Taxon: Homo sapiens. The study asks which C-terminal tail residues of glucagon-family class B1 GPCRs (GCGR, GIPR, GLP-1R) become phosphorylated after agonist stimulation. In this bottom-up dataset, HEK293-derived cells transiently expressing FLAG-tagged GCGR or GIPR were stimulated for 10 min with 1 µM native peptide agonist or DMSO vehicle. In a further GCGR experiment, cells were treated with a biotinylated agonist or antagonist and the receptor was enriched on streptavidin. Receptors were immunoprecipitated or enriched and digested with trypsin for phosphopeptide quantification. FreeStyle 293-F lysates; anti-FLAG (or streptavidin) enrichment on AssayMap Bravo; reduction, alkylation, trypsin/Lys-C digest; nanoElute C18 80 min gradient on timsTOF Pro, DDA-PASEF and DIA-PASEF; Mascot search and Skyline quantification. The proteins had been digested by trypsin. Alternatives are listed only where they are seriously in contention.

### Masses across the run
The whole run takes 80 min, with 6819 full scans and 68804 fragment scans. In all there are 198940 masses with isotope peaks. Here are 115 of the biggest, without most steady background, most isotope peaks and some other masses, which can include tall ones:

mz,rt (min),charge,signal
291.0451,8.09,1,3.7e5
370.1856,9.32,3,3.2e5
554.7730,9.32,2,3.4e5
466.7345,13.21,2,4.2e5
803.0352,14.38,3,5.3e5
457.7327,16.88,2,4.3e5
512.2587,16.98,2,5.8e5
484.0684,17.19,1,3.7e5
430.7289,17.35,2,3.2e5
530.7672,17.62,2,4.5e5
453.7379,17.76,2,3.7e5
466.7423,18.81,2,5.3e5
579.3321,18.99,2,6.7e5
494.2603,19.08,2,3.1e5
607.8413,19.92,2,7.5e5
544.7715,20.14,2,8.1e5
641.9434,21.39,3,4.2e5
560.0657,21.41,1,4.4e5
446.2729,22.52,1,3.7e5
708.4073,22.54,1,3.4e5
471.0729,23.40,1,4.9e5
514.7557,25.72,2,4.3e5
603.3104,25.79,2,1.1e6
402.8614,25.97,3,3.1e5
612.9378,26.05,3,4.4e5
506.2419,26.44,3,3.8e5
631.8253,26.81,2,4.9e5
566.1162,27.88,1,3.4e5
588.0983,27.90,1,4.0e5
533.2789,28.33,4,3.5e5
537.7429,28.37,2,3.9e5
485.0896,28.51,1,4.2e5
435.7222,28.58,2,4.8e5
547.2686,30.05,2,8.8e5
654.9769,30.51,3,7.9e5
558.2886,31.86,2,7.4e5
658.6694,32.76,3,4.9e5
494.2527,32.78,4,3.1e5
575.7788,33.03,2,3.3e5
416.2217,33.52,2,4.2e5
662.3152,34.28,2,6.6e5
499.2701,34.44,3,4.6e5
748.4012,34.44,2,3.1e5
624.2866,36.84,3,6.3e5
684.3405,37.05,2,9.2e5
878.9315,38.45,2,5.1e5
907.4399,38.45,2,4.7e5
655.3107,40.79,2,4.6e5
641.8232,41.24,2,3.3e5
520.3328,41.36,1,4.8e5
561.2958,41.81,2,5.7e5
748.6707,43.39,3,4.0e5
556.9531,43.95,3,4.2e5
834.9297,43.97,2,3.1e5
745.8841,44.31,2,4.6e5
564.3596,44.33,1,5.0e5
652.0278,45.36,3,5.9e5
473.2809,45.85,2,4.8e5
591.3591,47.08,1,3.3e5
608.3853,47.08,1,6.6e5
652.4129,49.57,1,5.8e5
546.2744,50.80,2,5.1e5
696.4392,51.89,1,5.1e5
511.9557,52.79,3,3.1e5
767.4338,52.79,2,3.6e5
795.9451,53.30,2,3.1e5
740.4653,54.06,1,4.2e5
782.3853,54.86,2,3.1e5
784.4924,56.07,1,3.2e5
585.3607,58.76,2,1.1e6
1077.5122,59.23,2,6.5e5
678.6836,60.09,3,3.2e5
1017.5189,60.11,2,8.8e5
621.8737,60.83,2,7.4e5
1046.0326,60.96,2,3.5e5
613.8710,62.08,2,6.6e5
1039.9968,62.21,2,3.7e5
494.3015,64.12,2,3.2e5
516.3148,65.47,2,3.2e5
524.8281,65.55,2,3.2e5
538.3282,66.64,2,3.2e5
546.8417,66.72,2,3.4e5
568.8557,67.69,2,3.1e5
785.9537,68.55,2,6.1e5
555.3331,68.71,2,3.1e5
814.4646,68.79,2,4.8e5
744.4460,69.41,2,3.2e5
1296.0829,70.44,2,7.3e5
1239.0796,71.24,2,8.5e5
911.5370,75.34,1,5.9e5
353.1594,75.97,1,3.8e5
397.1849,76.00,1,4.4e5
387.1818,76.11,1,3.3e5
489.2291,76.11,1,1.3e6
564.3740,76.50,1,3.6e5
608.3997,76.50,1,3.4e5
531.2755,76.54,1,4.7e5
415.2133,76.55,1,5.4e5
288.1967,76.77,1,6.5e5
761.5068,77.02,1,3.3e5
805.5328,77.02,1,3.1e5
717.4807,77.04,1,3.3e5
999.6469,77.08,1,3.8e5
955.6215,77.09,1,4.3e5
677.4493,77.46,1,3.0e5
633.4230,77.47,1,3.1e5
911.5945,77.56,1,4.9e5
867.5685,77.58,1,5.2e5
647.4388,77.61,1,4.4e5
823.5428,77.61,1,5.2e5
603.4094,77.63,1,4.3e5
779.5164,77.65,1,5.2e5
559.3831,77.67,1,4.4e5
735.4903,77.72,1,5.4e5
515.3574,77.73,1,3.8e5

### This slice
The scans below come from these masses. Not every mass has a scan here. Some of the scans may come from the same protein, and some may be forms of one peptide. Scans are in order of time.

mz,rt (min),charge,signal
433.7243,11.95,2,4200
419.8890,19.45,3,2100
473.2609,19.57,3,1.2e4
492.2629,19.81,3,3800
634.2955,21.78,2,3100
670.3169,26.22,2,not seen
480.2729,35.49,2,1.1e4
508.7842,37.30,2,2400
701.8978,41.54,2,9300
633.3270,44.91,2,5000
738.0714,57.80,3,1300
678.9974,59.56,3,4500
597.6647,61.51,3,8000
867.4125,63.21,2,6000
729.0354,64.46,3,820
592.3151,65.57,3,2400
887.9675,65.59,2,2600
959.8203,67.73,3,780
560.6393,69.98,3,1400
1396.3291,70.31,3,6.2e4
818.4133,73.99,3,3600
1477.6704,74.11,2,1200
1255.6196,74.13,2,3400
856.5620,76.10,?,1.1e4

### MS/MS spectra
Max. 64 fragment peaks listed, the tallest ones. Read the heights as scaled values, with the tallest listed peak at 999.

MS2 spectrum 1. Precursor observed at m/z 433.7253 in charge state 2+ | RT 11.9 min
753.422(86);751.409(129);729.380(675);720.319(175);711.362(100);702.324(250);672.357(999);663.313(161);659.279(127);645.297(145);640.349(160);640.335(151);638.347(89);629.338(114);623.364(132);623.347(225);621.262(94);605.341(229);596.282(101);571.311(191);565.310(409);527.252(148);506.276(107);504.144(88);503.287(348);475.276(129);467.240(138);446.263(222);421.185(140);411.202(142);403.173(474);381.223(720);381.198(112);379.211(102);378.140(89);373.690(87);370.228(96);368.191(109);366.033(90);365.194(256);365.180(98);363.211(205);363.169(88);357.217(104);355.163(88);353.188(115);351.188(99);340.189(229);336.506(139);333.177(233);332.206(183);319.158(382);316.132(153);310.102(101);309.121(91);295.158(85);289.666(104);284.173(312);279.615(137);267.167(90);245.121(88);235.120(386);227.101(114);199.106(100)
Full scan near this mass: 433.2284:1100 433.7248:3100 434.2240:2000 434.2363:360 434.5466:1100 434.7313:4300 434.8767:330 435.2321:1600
Likeliest peptide: HPE[+57.0215]LADK - 0.65; or [+57.0215]-HPELADK - 0.05; or none of these - 0.30
Ion assignments (top candidate):
mz,ion
333.177,y3
446.263,y4
729.380,y6
365.194,y6++
235.120,b2
421.185,b3
403.173,b3-H2O
702.324,b6-H2O

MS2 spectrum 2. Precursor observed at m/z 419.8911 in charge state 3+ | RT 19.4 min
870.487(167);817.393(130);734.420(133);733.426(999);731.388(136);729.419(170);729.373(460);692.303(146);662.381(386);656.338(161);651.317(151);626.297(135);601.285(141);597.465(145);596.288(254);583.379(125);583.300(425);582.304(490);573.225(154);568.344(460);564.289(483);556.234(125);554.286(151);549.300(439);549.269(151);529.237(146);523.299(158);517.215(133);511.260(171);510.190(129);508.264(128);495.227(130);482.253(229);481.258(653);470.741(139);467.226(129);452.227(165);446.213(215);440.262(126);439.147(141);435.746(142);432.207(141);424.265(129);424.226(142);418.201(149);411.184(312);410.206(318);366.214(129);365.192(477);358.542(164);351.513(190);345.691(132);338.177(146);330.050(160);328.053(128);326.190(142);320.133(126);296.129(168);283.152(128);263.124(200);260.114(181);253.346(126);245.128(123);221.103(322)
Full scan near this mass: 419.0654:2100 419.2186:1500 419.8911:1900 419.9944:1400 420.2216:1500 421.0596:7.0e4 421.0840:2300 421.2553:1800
Likeliest peptide: TSAQHALTSVSR - 0.90
Ion assignments:
mz,ion
549.300,y5
662.381,y6
733.426,y7
870.487,y8
435.746,y8++
263.124,b5++
596.288,b6
245.128,y2-NH3

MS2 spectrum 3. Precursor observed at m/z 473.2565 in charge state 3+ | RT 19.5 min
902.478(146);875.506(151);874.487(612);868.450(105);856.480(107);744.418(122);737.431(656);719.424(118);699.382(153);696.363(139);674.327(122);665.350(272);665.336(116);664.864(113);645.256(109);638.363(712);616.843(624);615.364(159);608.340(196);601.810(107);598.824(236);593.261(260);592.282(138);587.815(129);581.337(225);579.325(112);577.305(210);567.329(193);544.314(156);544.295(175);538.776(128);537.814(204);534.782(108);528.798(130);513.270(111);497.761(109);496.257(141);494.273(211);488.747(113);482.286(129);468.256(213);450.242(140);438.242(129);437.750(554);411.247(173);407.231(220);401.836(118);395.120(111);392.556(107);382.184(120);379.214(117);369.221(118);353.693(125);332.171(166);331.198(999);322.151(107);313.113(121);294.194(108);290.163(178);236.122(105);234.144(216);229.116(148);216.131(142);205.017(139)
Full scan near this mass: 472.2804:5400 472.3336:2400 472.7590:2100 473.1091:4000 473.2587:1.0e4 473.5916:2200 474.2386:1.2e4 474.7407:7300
Likeliest peptide: ANGTTVHVGIHPSK - 0.99
Ion assignments:
mz,ion
234.144,y2
331.198,y3
468.256,y4
581.337,y5
638.363,y6
737.431,y7
369.221,y7++
874.487,y8
437.750,y8++
537.814,y10++
392.556,y11+++
616.843,y12++
544.295,b11++
216.131,y2-H2O
450.242,y4-H2O
719.424,y7-H2O
856.480,y8-H2O
528.798,y10-H2O++
579.325,y11-H2O++
664.864,y13-H2O++
665.350,y13-NH3++
382.184,b8-NH3++
322.151,int(HPS)

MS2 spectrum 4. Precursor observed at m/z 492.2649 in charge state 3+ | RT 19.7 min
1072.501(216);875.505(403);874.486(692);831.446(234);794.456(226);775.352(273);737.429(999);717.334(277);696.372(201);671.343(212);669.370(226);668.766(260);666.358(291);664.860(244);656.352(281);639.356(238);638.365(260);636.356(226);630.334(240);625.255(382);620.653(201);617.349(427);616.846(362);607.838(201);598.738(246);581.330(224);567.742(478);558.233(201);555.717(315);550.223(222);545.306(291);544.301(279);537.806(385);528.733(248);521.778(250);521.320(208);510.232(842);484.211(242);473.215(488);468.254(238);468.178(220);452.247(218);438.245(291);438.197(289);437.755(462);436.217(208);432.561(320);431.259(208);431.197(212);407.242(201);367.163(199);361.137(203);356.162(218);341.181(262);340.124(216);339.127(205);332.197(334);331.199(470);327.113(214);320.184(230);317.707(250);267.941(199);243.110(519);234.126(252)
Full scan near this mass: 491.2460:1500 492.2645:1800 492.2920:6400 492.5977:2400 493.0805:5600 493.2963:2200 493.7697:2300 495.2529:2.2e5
Likeliest peptide: none found

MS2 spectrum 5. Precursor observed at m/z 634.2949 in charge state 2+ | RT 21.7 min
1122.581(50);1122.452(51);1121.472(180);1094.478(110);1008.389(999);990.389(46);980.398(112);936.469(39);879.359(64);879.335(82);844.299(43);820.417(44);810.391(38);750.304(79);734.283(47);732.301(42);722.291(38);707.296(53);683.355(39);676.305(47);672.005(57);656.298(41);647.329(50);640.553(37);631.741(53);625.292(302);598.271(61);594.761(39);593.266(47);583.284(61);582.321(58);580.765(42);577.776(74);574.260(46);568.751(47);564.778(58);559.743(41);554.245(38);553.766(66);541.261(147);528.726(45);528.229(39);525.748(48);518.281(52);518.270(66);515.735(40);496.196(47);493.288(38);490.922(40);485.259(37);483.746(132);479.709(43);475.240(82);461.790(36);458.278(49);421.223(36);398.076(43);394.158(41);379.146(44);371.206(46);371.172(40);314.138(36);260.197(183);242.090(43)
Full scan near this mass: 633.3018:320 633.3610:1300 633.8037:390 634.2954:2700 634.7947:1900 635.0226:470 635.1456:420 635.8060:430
Likeliest peptide: [+57.0215]-EDRYEEEIK - 0.60; or E[+57.0215]DRYEEEIK - 0.10; or none of these - 0.30
Ion assignments (top candidate):
mz,ion
260.197,y2
518.281,y4
647.329,y5
810.391,y6
483.746,y7++
541.261,y8++
750.304,b5
1008.389,b7
1121.472,b8
475.240,y7-NH3++
732.301,b5-H2O
990.389,b7-H2O
980.398,a7
625.292,p-H2O++

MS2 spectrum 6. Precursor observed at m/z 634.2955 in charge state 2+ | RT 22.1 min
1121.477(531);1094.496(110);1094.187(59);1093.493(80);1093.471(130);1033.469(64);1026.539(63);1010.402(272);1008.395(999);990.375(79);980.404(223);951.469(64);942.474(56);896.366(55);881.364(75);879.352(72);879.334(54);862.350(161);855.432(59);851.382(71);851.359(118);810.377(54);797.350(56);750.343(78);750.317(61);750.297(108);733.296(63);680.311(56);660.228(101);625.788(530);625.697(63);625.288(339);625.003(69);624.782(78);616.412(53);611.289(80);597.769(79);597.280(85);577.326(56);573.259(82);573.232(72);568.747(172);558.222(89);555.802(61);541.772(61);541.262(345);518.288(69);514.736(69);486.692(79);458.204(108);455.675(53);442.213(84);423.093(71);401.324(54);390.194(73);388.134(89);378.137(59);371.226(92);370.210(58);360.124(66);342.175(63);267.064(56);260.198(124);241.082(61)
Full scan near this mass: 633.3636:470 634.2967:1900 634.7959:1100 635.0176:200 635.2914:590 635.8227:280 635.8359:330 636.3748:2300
Likeliest peptide: [+57.0215]-EDRYEEEIK - 0.30; or E[+57.0215]DRYEEEIK - 0.10; or none of these - 0.60
Ion assignments (top candidate):
mz,ion
260.198,y2
518.288,y4
810.377,y6
541.262,y8++
458.204,b3
750.297,b5
879.352,b6
1008.395,b7
1121.477,b8
371.226,y3-H2O
990.375,b7-H2O
851.359,a6
980.404,a7
625.288,p-H2O++
625.788,p-NH3++
388.134,int(EEE)

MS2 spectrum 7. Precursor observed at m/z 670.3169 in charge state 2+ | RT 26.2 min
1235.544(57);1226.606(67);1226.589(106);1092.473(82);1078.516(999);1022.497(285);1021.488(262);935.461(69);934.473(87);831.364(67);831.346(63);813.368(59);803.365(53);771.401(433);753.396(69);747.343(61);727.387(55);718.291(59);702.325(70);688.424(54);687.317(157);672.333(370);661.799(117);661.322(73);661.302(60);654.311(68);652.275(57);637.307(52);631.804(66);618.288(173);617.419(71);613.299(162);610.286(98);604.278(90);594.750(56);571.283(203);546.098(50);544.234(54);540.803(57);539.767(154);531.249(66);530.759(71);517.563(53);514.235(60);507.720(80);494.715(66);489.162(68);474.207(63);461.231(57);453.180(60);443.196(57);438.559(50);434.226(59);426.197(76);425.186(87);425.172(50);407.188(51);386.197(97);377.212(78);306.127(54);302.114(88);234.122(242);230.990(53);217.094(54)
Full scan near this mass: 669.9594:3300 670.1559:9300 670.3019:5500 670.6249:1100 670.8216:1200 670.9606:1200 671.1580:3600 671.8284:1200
Likeliest peptide: NFGSYVTHE[+57.0215]TK - 0.50; or NFGSYVTH[+57.0215]ETK - 0.20; or none of these - 0.30
Ion assignments (top candidate):
mz,ion
434.226,y3
571.283,y4
672.333,y5
771.401,y6
386.197,y6++
934.473,y7
1021.488,y8
1078.516,y9
539.767,y9++
613.299,y10++
1092.473,b9
654.311,y5-H2O
753.396,y6-H2O
530.759,y9-H2O++
531.249,y9-NH3++
302.114,b3-NH3
234.122,a2
661.322,p-H2O++
661.799,p-NH3++
1022.497,y8 isotope

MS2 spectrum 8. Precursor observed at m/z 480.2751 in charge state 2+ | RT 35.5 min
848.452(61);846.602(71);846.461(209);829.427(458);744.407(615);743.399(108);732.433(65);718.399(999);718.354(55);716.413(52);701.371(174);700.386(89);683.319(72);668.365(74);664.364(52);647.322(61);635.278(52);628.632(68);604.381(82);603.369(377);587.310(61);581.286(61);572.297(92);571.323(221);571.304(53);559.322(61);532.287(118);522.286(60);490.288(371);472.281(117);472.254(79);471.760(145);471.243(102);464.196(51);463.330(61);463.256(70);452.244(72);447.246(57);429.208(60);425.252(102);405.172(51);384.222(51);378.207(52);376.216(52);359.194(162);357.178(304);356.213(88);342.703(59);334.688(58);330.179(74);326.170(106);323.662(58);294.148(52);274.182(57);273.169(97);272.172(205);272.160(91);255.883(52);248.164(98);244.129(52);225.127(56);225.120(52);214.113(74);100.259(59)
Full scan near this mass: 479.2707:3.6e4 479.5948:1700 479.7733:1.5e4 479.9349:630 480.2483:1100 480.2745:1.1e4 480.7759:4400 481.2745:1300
Likeliest peptide: LQDLLETK - 0.99
Ion assignments:
mz,ion
248.164,y2
490.288,y4
603.369,y5
718.399,y6
846.461,y7
357.178,b3
359.194,y3-H2O
472.281,y4-H2O
700.386,y6-H2O
701.371,y6-NH3
829.427,y7-NH3
225.120,b2-NH3
452.244,b4-H2O
471.760,p-NH3++
471.243,int(DLLE)

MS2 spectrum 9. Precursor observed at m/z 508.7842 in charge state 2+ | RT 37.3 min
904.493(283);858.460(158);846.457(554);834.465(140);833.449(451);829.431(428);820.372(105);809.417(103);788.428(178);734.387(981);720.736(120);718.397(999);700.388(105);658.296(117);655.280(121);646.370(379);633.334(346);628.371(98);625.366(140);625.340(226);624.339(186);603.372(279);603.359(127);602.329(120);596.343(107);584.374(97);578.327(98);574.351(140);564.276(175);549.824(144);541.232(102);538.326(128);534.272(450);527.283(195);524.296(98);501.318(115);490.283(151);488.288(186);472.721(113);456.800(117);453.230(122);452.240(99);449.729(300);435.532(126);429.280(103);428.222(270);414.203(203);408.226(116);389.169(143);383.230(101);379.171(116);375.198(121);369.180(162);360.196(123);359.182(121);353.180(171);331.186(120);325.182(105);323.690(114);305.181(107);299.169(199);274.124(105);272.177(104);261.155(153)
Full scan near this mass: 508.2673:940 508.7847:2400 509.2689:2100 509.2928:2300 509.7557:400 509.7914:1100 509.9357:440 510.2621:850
Relative to scan 8, this peptide measures about 57.02 Da heavier. Shared peaks include that scan's y4, y5, y6 and y7. Moved by the same mass: scan 8's b3 to 414.203.
Likeliest peptide: [+57.0215]-LQDLLETK - 0.55; or none of these - 0.45
Ion assignments:
mz,ion
490.283,y4
603.372,y5
718.397,y6
846.457,y7
299.169,b2
414.203,b3
527.283,b4
700.388,y6-H2O
829.431,y7-NH3

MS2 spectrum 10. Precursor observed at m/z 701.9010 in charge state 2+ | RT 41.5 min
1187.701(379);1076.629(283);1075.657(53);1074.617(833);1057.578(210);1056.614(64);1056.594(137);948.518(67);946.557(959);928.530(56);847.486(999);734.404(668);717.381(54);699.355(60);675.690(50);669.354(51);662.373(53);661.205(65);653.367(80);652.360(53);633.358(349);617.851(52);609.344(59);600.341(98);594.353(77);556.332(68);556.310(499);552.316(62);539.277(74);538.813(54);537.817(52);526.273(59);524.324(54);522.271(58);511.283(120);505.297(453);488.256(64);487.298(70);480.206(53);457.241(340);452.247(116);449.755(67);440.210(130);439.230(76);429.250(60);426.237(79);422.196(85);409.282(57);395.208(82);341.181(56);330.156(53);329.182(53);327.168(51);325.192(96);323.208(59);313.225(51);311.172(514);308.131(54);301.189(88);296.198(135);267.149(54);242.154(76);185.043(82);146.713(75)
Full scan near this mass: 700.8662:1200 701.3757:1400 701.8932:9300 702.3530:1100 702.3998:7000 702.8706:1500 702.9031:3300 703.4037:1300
Likeliest peptide: [+57.0215]-GTIQVITQGTSLK - 0.35; or none of these - 0.65
Ion assignments:
mz,ion
505.297,y5
633.358,y6
734.404,y7
847.486,y8
946.557,y9
1074.617,y10
537.817,y10++
1187.701,y11
594.353,y11++
329.182,b3
457.241,b4
556.310,b5
717.381,y7-NH3
1056.614,y10-H2O
311.172,b3-H2O
439.230,b4-H2O
440.210,b4-NH3
301.189,a3

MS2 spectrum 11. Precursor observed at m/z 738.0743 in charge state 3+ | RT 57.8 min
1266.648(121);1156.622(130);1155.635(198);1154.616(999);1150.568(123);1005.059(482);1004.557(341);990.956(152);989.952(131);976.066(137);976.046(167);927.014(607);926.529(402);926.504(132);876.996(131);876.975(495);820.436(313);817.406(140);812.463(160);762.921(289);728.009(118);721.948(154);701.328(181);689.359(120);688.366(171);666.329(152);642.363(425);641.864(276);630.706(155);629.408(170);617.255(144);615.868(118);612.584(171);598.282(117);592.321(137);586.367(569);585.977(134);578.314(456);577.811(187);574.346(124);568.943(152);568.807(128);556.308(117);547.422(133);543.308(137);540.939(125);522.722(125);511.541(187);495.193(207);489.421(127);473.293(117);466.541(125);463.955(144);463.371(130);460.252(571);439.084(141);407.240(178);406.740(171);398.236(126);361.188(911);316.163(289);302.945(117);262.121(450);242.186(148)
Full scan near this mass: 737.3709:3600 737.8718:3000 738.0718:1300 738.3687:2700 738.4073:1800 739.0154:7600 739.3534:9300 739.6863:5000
Likeliest peptide: [+57.0215]-FGVVLDEIKPSSAPELQAVR - 0.85; or none of these - 0.15
Ion assignments:
mz,ion
586.367,y5
812.463,y7
406.740,y7++
1154.616,y11
577.811,y11++
641.864,y12++
762.921,y14++
820.436,y15++
876.975,y16++
926.504,y17++
976.046,y18++
1004.557,y19++
262.121,b2
361.188,b3
460.252,b4
688.366,b6
817.406,b7
1155.635,b10
568.807,y11-H2O++
242.186,int(IK)
407.240,y7++ isotope
642.363,y12++ isotope
1005.059,y19++ isotope

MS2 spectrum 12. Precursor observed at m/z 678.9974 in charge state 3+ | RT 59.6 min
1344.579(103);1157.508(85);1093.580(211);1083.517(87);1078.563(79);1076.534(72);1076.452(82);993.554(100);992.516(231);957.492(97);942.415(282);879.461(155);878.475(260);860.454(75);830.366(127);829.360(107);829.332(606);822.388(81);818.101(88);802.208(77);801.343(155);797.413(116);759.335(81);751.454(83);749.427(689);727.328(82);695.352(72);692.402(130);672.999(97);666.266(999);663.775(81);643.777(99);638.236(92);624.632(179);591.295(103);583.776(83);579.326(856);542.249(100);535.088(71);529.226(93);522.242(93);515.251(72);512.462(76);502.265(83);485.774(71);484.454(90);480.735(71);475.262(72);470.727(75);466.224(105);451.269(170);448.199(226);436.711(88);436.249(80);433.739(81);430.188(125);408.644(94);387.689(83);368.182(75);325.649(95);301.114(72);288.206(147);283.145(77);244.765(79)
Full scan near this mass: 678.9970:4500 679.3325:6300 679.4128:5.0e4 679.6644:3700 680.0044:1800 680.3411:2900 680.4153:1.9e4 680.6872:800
Likeliest peptide: HFYW[+31.9898]YLTNEGIQYLR - 0.90
Ion assignments:
mz,ion
288.206,y2
451.269,y3
579.326,y4
692.402,y5
749.427,y6
878.475,y7
992.516,y8
1093.580,y9
448.199,b3
666.266,b4
829.332,b5
942.415,b6
522.242,b7++
1157.508,b8
643.777,b9++
860.454,y7-H2O
1076.534,y9-NH3
430.188,b3-H2O
663.775,b10-NH3++
801.343,a5
672.999,p-H2O+++
301.114,int(NEG)

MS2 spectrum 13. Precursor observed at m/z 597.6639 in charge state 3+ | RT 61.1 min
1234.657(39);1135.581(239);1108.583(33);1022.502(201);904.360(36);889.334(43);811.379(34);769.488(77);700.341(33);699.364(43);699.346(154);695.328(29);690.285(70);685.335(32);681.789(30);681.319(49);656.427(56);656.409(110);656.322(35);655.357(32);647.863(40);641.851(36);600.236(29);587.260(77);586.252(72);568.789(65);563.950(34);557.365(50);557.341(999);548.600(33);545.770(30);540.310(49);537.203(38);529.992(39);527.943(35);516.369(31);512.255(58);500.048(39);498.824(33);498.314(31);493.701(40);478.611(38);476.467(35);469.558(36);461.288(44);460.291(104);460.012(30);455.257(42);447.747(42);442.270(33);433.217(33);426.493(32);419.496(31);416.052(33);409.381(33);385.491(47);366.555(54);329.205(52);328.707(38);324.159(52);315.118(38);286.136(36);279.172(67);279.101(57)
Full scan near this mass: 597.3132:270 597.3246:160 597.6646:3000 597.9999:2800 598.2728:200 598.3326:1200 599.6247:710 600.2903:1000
Likeliest peptide: DYLH[+57.0215]LPPEIVPATLR - 0.50; or [+57.0215]-DYLHLPPEIVPATLR - 0.20; or none of these - 0.30
Ion assignments (top candidate):
mz,ion
460.291,y4
557.341,y5
279.172,y5++
656.409,y6
328.707,y6++
769.488,y7
279.101,b2
586.252,b4
699.346,b5
1022.502,b8
1135.581,b9
1234.657,b10
442.270,y4-H2O
540.310,y5-NH3

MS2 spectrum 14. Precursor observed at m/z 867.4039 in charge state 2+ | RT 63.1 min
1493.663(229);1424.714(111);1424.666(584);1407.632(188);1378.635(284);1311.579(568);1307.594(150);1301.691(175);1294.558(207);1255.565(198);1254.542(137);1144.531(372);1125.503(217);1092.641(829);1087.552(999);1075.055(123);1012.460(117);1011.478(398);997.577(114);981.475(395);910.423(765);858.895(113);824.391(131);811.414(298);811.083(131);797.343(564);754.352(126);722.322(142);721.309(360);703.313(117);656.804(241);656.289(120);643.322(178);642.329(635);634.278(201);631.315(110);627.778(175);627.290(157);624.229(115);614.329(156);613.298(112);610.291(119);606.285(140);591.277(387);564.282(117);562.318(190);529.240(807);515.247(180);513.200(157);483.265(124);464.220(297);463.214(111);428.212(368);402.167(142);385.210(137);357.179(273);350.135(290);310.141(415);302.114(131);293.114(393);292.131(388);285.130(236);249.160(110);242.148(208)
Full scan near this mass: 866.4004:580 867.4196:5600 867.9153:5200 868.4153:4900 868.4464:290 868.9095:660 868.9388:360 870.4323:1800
Likeliest peptide: HFYWYLTNEGIQY - 0.99
Ion assignments:
mz,ion
310.141,y2
824.391,y7
285.130,b2
634.278,b4
797.343,b5
910.423,b6
1011.478,b7
1125.503,b8
1254.542,b9
627.778,b9++
1311.579,b10
656.289,b10++
1424.666,b11
292.131,y2-H2O
293.114,y2-NH3
463.214,y4-NH3
591.277,y5-H2O
1294.558,b10-NH3
1407.632,b11-NH3
606.285,a4
858.895,p-NH3++
428.212,int(EGIQ)
564.282,int(WYLT)

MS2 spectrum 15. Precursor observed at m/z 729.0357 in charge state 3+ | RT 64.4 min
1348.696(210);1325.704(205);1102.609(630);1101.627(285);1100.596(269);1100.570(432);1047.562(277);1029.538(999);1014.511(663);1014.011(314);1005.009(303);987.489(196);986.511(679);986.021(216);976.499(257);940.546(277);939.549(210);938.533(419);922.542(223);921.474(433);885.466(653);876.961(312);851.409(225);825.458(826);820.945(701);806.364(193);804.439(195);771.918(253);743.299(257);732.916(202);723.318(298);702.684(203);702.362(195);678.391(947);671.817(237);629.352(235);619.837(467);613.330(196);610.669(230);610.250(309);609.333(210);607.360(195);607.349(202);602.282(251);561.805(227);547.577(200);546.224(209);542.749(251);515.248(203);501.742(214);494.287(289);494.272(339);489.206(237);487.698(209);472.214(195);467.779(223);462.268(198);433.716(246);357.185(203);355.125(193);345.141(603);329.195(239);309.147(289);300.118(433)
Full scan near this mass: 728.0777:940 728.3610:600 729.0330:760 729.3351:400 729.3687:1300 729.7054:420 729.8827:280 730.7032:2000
Likeliest peptide: [+57.0215]-TGEAETITSHYLFALGVYR - 0.70; or TGE[+57.0215]AETITSHYLFALGVYR - 0.05; or none of these - 0.25
Ion assignments (top candidate):
mz,ion
494.272,y4
607.360,y5
678.391,y6
825.458,y7
938.533,y8
619.837,y10++
1325.704,y11
820.945,y14++
885.466,y15++
1014.011,y18++
345.141,b3
542.749,b10++
876.961,y15-NH3++
976.499,y17-H2O++
1005.009,y18-H2O++
671.817,b12-H2O++
489.206,int(TSHY)
1014.511,y18++ isotope

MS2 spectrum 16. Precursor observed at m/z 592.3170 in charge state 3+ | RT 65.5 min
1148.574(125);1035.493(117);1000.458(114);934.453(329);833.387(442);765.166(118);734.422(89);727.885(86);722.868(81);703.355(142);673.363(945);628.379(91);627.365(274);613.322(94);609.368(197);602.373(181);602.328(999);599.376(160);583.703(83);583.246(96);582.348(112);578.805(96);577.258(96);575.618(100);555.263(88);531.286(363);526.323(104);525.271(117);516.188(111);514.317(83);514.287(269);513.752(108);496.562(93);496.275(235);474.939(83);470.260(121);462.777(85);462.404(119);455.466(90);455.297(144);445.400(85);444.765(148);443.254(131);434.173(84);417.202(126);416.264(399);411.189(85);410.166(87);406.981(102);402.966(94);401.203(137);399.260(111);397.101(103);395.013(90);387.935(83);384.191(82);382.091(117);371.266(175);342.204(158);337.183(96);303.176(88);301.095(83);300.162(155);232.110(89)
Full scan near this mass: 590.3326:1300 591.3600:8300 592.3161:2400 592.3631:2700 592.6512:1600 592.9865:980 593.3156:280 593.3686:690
Likeliest peptide: LTAIDILTTC[+57.0215]AADIQR - 0.99
Ion assignments:
mz,ion
303.176,y2
416.264,y3
531.286,y4
602.328,y5
673.363,y6
337.183,y6++
833.387,y7
417.202,y7++
934.453,y8
1035.493,y9
1148.574,y10
399.260,b4
514.287,b5
627.365,b6
496.275,b5-H2O
609.368,b6-H2O
371.266,a4
599.376,a6
342.204,int(IDI)
401.203,int(TAID)
434.173,int(TTC[+57.0215]A)

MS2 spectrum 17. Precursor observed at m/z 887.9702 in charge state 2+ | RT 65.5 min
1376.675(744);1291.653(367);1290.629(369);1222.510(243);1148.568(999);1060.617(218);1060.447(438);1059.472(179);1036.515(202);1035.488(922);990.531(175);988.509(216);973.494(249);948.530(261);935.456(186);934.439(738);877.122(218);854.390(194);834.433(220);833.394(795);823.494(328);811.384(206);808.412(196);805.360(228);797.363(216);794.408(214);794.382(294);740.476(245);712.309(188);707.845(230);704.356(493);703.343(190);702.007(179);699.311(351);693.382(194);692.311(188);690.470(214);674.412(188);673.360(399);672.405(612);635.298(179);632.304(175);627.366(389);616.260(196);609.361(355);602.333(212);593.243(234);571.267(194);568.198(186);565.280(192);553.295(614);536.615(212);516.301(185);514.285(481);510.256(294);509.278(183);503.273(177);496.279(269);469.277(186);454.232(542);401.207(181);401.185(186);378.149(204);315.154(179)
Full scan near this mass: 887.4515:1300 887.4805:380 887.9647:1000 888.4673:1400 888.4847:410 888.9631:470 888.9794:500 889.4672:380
Same neutral mass as scan 16, at another charge and at about the same time. Recurring here: that scan's b5, b6, y5, y6, y7, y8, y9 and y10.
Likeliest peptide: LTAIDILTTC[+57.0215]AADIQR - 0.99
Ion assignments:
mz,ion
602.333,y5
673.360,y6
833.394,y7
934.439,y8
1035.488,y9
1148.568,y10
1376.675,y12
514.285,b5
627.366,b6
496.279,b5-H2O
609.361,b6-H2O
823.494,b8-H2O

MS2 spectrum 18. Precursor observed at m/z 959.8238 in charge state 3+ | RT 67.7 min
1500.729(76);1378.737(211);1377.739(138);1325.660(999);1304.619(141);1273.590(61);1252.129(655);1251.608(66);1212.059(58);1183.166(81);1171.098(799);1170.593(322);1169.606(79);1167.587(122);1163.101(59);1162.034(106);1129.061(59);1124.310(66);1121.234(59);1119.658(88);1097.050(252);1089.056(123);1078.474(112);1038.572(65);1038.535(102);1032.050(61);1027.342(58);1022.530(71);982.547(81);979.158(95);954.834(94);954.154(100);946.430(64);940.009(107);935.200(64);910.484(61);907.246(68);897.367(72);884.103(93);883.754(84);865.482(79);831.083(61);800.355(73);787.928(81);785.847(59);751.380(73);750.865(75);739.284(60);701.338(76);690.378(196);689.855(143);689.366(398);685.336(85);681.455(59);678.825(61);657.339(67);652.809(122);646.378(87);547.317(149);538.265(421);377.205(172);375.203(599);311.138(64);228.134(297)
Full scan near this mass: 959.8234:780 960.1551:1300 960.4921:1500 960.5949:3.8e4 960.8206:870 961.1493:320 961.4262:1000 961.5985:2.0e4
Likeliest peptide: [+57.0215]-GLFYFDNSFRPVPLEQTYVGITEK - 0.75; or none of these - 0.25
Ion assignments:
mz,ion
377.205,y3
547.317,y5
646.378,y6
910.484,y8
1038.535,y9
1167.587,y10
1377.739,y12
689.366,y12++
865.482,y15++
982.547,y17++
1097.050,y19++
1170.593,y20++
1252.129,y21++
1325.660,y22++
228.134,b2
375.203,b3
538.265,b4
685.336,b5
800.355,b6
1304.619,b10
652.809,b10++
701.338,b11++
1500.729,b12
750.865,b12++
897.367,b7-NH3
657.339,a5
954.154,p-NH3+++
311.138,int(FY)
1171.098,y20++ isotope
1378.737,y12 isotope

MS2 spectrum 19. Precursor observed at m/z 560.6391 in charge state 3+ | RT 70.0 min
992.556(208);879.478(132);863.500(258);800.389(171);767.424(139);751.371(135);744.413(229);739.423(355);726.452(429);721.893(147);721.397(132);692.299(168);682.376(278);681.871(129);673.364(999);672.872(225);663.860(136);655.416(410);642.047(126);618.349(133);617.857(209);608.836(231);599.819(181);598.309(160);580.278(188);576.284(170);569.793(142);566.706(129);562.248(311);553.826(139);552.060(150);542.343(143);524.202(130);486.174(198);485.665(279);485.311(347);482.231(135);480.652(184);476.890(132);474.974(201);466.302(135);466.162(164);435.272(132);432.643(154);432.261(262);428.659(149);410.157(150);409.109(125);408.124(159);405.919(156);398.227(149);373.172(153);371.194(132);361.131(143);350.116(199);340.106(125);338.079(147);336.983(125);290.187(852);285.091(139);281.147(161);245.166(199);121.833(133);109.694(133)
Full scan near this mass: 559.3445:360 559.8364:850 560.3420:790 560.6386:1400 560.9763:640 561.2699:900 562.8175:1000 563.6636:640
Likeliest peptide: [+57.0215]-FIQEIEHALGLGPAK - 0.35; or none of these - 0.65
Ion assignments:
mz,ion
485.311,y5
655.416,y7
726.452,y8
863.500,y9
432.261,y9++
992.556,y10
681.871,y13++
569.793,b9++
598.309,b10++
608.836,y12-H2O++
672.872,y13-H2O++
673.364,y13-NH3++
800.389,b6-NH3
290.187,a2
371.194,int(IQE)

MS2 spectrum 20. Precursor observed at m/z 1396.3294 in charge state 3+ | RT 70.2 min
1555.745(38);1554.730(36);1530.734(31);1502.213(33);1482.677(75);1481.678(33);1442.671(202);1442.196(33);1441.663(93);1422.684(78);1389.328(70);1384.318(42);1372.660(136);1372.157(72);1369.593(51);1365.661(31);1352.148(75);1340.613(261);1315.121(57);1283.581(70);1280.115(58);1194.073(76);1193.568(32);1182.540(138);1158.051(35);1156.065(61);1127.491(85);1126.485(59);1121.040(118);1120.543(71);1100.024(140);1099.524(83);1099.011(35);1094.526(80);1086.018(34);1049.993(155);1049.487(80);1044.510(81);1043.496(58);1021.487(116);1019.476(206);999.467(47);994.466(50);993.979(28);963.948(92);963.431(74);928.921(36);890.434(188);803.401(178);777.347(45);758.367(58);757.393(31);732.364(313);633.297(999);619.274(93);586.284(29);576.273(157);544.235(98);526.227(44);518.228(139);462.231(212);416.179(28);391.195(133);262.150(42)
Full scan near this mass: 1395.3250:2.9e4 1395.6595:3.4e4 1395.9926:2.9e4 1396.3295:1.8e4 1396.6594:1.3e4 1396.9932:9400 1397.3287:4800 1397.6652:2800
Likeliest peptide: STWKMC[+57.0215]ISSTGNAGQVPAVGGIKFFSDHMADTTTE[+57.0215]LER - 0.10; or STWKMC[+57.0215]ISSTGNAGQVPAVGGIKFFSDHMADTTTELE[+57.0215]R - 0.10; or STWKMC[+57.0215]ISSTGNAGQVPAVGGIKFFSDHMAD[+57.0215]TTTELER - 0.10; or none of these - 0.70
Ion assignments (top candidate):
mz,ion
1021.487,y8
928.921,y15++
1156.065,y20++
994.466,b8
1182.540,b10
1481.678,b14
586.284,y4-NH3

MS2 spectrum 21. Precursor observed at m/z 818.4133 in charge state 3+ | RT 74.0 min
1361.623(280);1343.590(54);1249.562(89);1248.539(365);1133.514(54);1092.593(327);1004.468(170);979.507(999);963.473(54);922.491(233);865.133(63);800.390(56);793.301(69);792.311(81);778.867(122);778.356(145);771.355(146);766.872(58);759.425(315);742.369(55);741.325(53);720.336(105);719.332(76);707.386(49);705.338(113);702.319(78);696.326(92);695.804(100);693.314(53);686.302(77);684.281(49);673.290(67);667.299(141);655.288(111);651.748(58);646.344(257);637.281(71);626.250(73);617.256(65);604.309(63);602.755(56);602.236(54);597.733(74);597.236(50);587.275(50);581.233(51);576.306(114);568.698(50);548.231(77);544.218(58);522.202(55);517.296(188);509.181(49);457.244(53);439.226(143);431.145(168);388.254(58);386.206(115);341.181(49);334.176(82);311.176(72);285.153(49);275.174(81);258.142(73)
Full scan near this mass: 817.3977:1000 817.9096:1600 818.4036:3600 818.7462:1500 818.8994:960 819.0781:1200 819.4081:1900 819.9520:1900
Likeliest peptide: VGQTAFDVADEDILGYLEELQK - 0.99
Ion assignments:
mz,ion
275.174,y2
388.254,y3
517.296,y4
646.344,y5
759.425,y6
922.491,y7
979.507,y8
1092.593,y9
285.153,b3
386.206,b4
457.244,b5
604.309,b6
719.332,b7
1004.468,b10
1133.514,b11
1248.539,b12
1361.623,b13
258.142,y2-NH3
439.226,b5-H2O
587.275,b6-NH3
702.319,b7-NH3
800.390,b8-H2O
1343.590,b13-H2O
334.176,int(LGY)

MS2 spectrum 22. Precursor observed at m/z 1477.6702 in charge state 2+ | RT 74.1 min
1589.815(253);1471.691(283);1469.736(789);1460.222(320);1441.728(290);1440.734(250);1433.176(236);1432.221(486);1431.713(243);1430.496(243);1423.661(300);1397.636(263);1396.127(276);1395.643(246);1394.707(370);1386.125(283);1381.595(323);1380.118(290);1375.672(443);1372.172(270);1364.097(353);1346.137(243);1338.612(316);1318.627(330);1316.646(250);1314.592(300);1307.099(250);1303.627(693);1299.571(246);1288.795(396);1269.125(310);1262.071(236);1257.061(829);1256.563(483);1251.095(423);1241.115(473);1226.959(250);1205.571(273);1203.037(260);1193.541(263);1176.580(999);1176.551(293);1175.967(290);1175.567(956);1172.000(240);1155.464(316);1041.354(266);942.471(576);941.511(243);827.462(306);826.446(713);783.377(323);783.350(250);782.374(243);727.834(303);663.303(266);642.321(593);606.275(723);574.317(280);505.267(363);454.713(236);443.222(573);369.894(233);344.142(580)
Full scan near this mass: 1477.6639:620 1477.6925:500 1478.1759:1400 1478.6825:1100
Likeliest peptide: DVEVYGFDYDYTLAQYADALHPEIF - 0.90
Ion assignments:
mz,ion
505.267,y4
642.321,y5
826.446,y7
1175.567,y10
1303.627,y11
1256.563,y21++
344.142,b3
443.222,b4
606.275,b5
663.303,b6
1338.612,b23++
1469.736,y13-H2O
1386.125,b24-H2O++
1176.580,y10 isotope
1257.061,y21++ isotope

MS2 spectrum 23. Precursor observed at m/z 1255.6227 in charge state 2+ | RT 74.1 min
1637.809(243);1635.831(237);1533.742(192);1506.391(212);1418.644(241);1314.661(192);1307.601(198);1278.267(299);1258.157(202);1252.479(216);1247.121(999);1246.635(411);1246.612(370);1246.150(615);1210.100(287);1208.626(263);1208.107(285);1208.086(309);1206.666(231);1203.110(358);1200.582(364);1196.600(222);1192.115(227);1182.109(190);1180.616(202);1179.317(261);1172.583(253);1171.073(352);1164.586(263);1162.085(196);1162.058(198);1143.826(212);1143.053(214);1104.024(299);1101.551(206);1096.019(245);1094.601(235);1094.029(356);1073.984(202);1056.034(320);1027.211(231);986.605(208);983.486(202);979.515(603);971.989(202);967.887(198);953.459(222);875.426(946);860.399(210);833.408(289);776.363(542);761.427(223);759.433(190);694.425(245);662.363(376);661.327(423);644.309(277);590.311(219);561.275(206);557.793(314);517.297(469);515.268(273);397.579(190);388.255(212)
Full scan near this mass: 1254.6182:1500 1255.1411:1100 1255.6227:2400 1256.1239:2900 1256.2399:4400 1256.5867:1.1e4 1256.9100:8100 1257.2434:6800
Likeliest peptide: [+57.0215]-VGQTAFDVADEDILGYLEELQK - 0.30; or none of these - 0.70
Ion assignments:
mz,ion
388.255,y3
517.297,y4
759.433,y6
979.515,y8
1635.831,y14
661.327,b6
776.363,b7
875.426,b8
1418.644,b13
644.309,b6-NH3
1246.612,p-H2O++
1247.121,p-NH3++

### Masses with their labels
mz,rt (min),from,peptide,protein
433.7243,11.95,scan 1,HPE[+57.0215]LADK (uncertain),"RPS10 (or a close relative), if the peptide is right"
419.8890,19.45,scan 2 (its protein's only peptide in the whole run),TSAQHALTSVSR,CXCR4 (rests on one peptide)
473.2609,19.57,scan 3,ANGTTVHVGIHPSK,RPL26 (or a close relative)
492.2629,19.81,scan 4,unlabelled,-
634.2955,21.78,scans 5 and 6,[+57.0215]-EDRYEEEIK (uncertain),"TPM1, if the peptide is right"
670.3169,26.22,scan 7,NFGSYVTHE[+57.0215]TK (uncertain),"DYNLL1 (or a close relative), if the peptide is right"
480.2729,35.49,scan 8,LQDLLETK,CIP2A
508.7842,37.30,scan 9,[+57.0215]-LQDLLETK (uncertain),"CIP2A, if the peptide is right"
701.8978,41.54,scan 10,[+57.0215]-GTIQVITQGTSLK (only a guess),"PHGDH, if the peptide is right"
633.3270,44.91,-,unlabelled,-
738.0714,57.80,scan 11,[+57.0215]-FGVVLDEIKPSSAPELQAVR,COPE
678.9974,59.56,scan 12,HFYW[+31.9898]YLTNEGIQYLR,RPS10
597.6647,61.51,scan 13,DYLH[+57.0215]LPPEIVPATLR (uncertain),"RPS10, if the peptide is right"
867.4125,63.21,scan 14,HFYWYLTNEGIQY,RPS10
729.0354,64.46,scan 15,[+57.0215]-TGEAETITSHYLFALGVYR (uncertain),"KDELR1, if the peptide is right"
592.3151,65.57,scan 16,LTAIDILTTC[+57.0215]AADIQR,SNRNP200
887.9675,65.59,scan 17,LTAIDILTTC[+57.0215]AADIQR,SNRNP200
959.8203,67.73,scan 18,[+57.0215]-GLFYFDNSFRPVPLEQTYVGITEK (uncertain),"SNRNP200, if the peptide is right"
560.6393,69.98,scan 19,[+57.0215]-FIQEIEHALGLGPAK (only a guess),"EXOC4, if the peptide is right"
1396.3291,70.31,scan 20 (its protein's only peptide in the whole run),STWKMC[+57.0215]ISSTGNAGQVPAVGGIKFFSDHMADTTTE[+57.0215]LER (only a guess),"SNRK, if the peptide is right (rests on one peptide)"
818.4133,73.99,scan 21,VGQTAFDVADEDILGYLEELQK,PPP1R12A
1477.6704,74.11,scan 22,DVEVYGFDYDYTLAQYADALHPEIF,NT5DC2
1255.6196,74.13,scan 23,[+57.0215]-VGQTAFDVADEDILGYLEELQK (only a guess),"PPP1R12A, if the peptide is right"
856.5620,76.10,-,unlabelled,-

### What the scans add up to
- Scans 12 and 14: 2 peptides of Small ribosomal subunit protein eS10 (RPS10, P46783). These scans cover residues 66-80 of its 165 residues. Scans 1 and 13 may belong here too.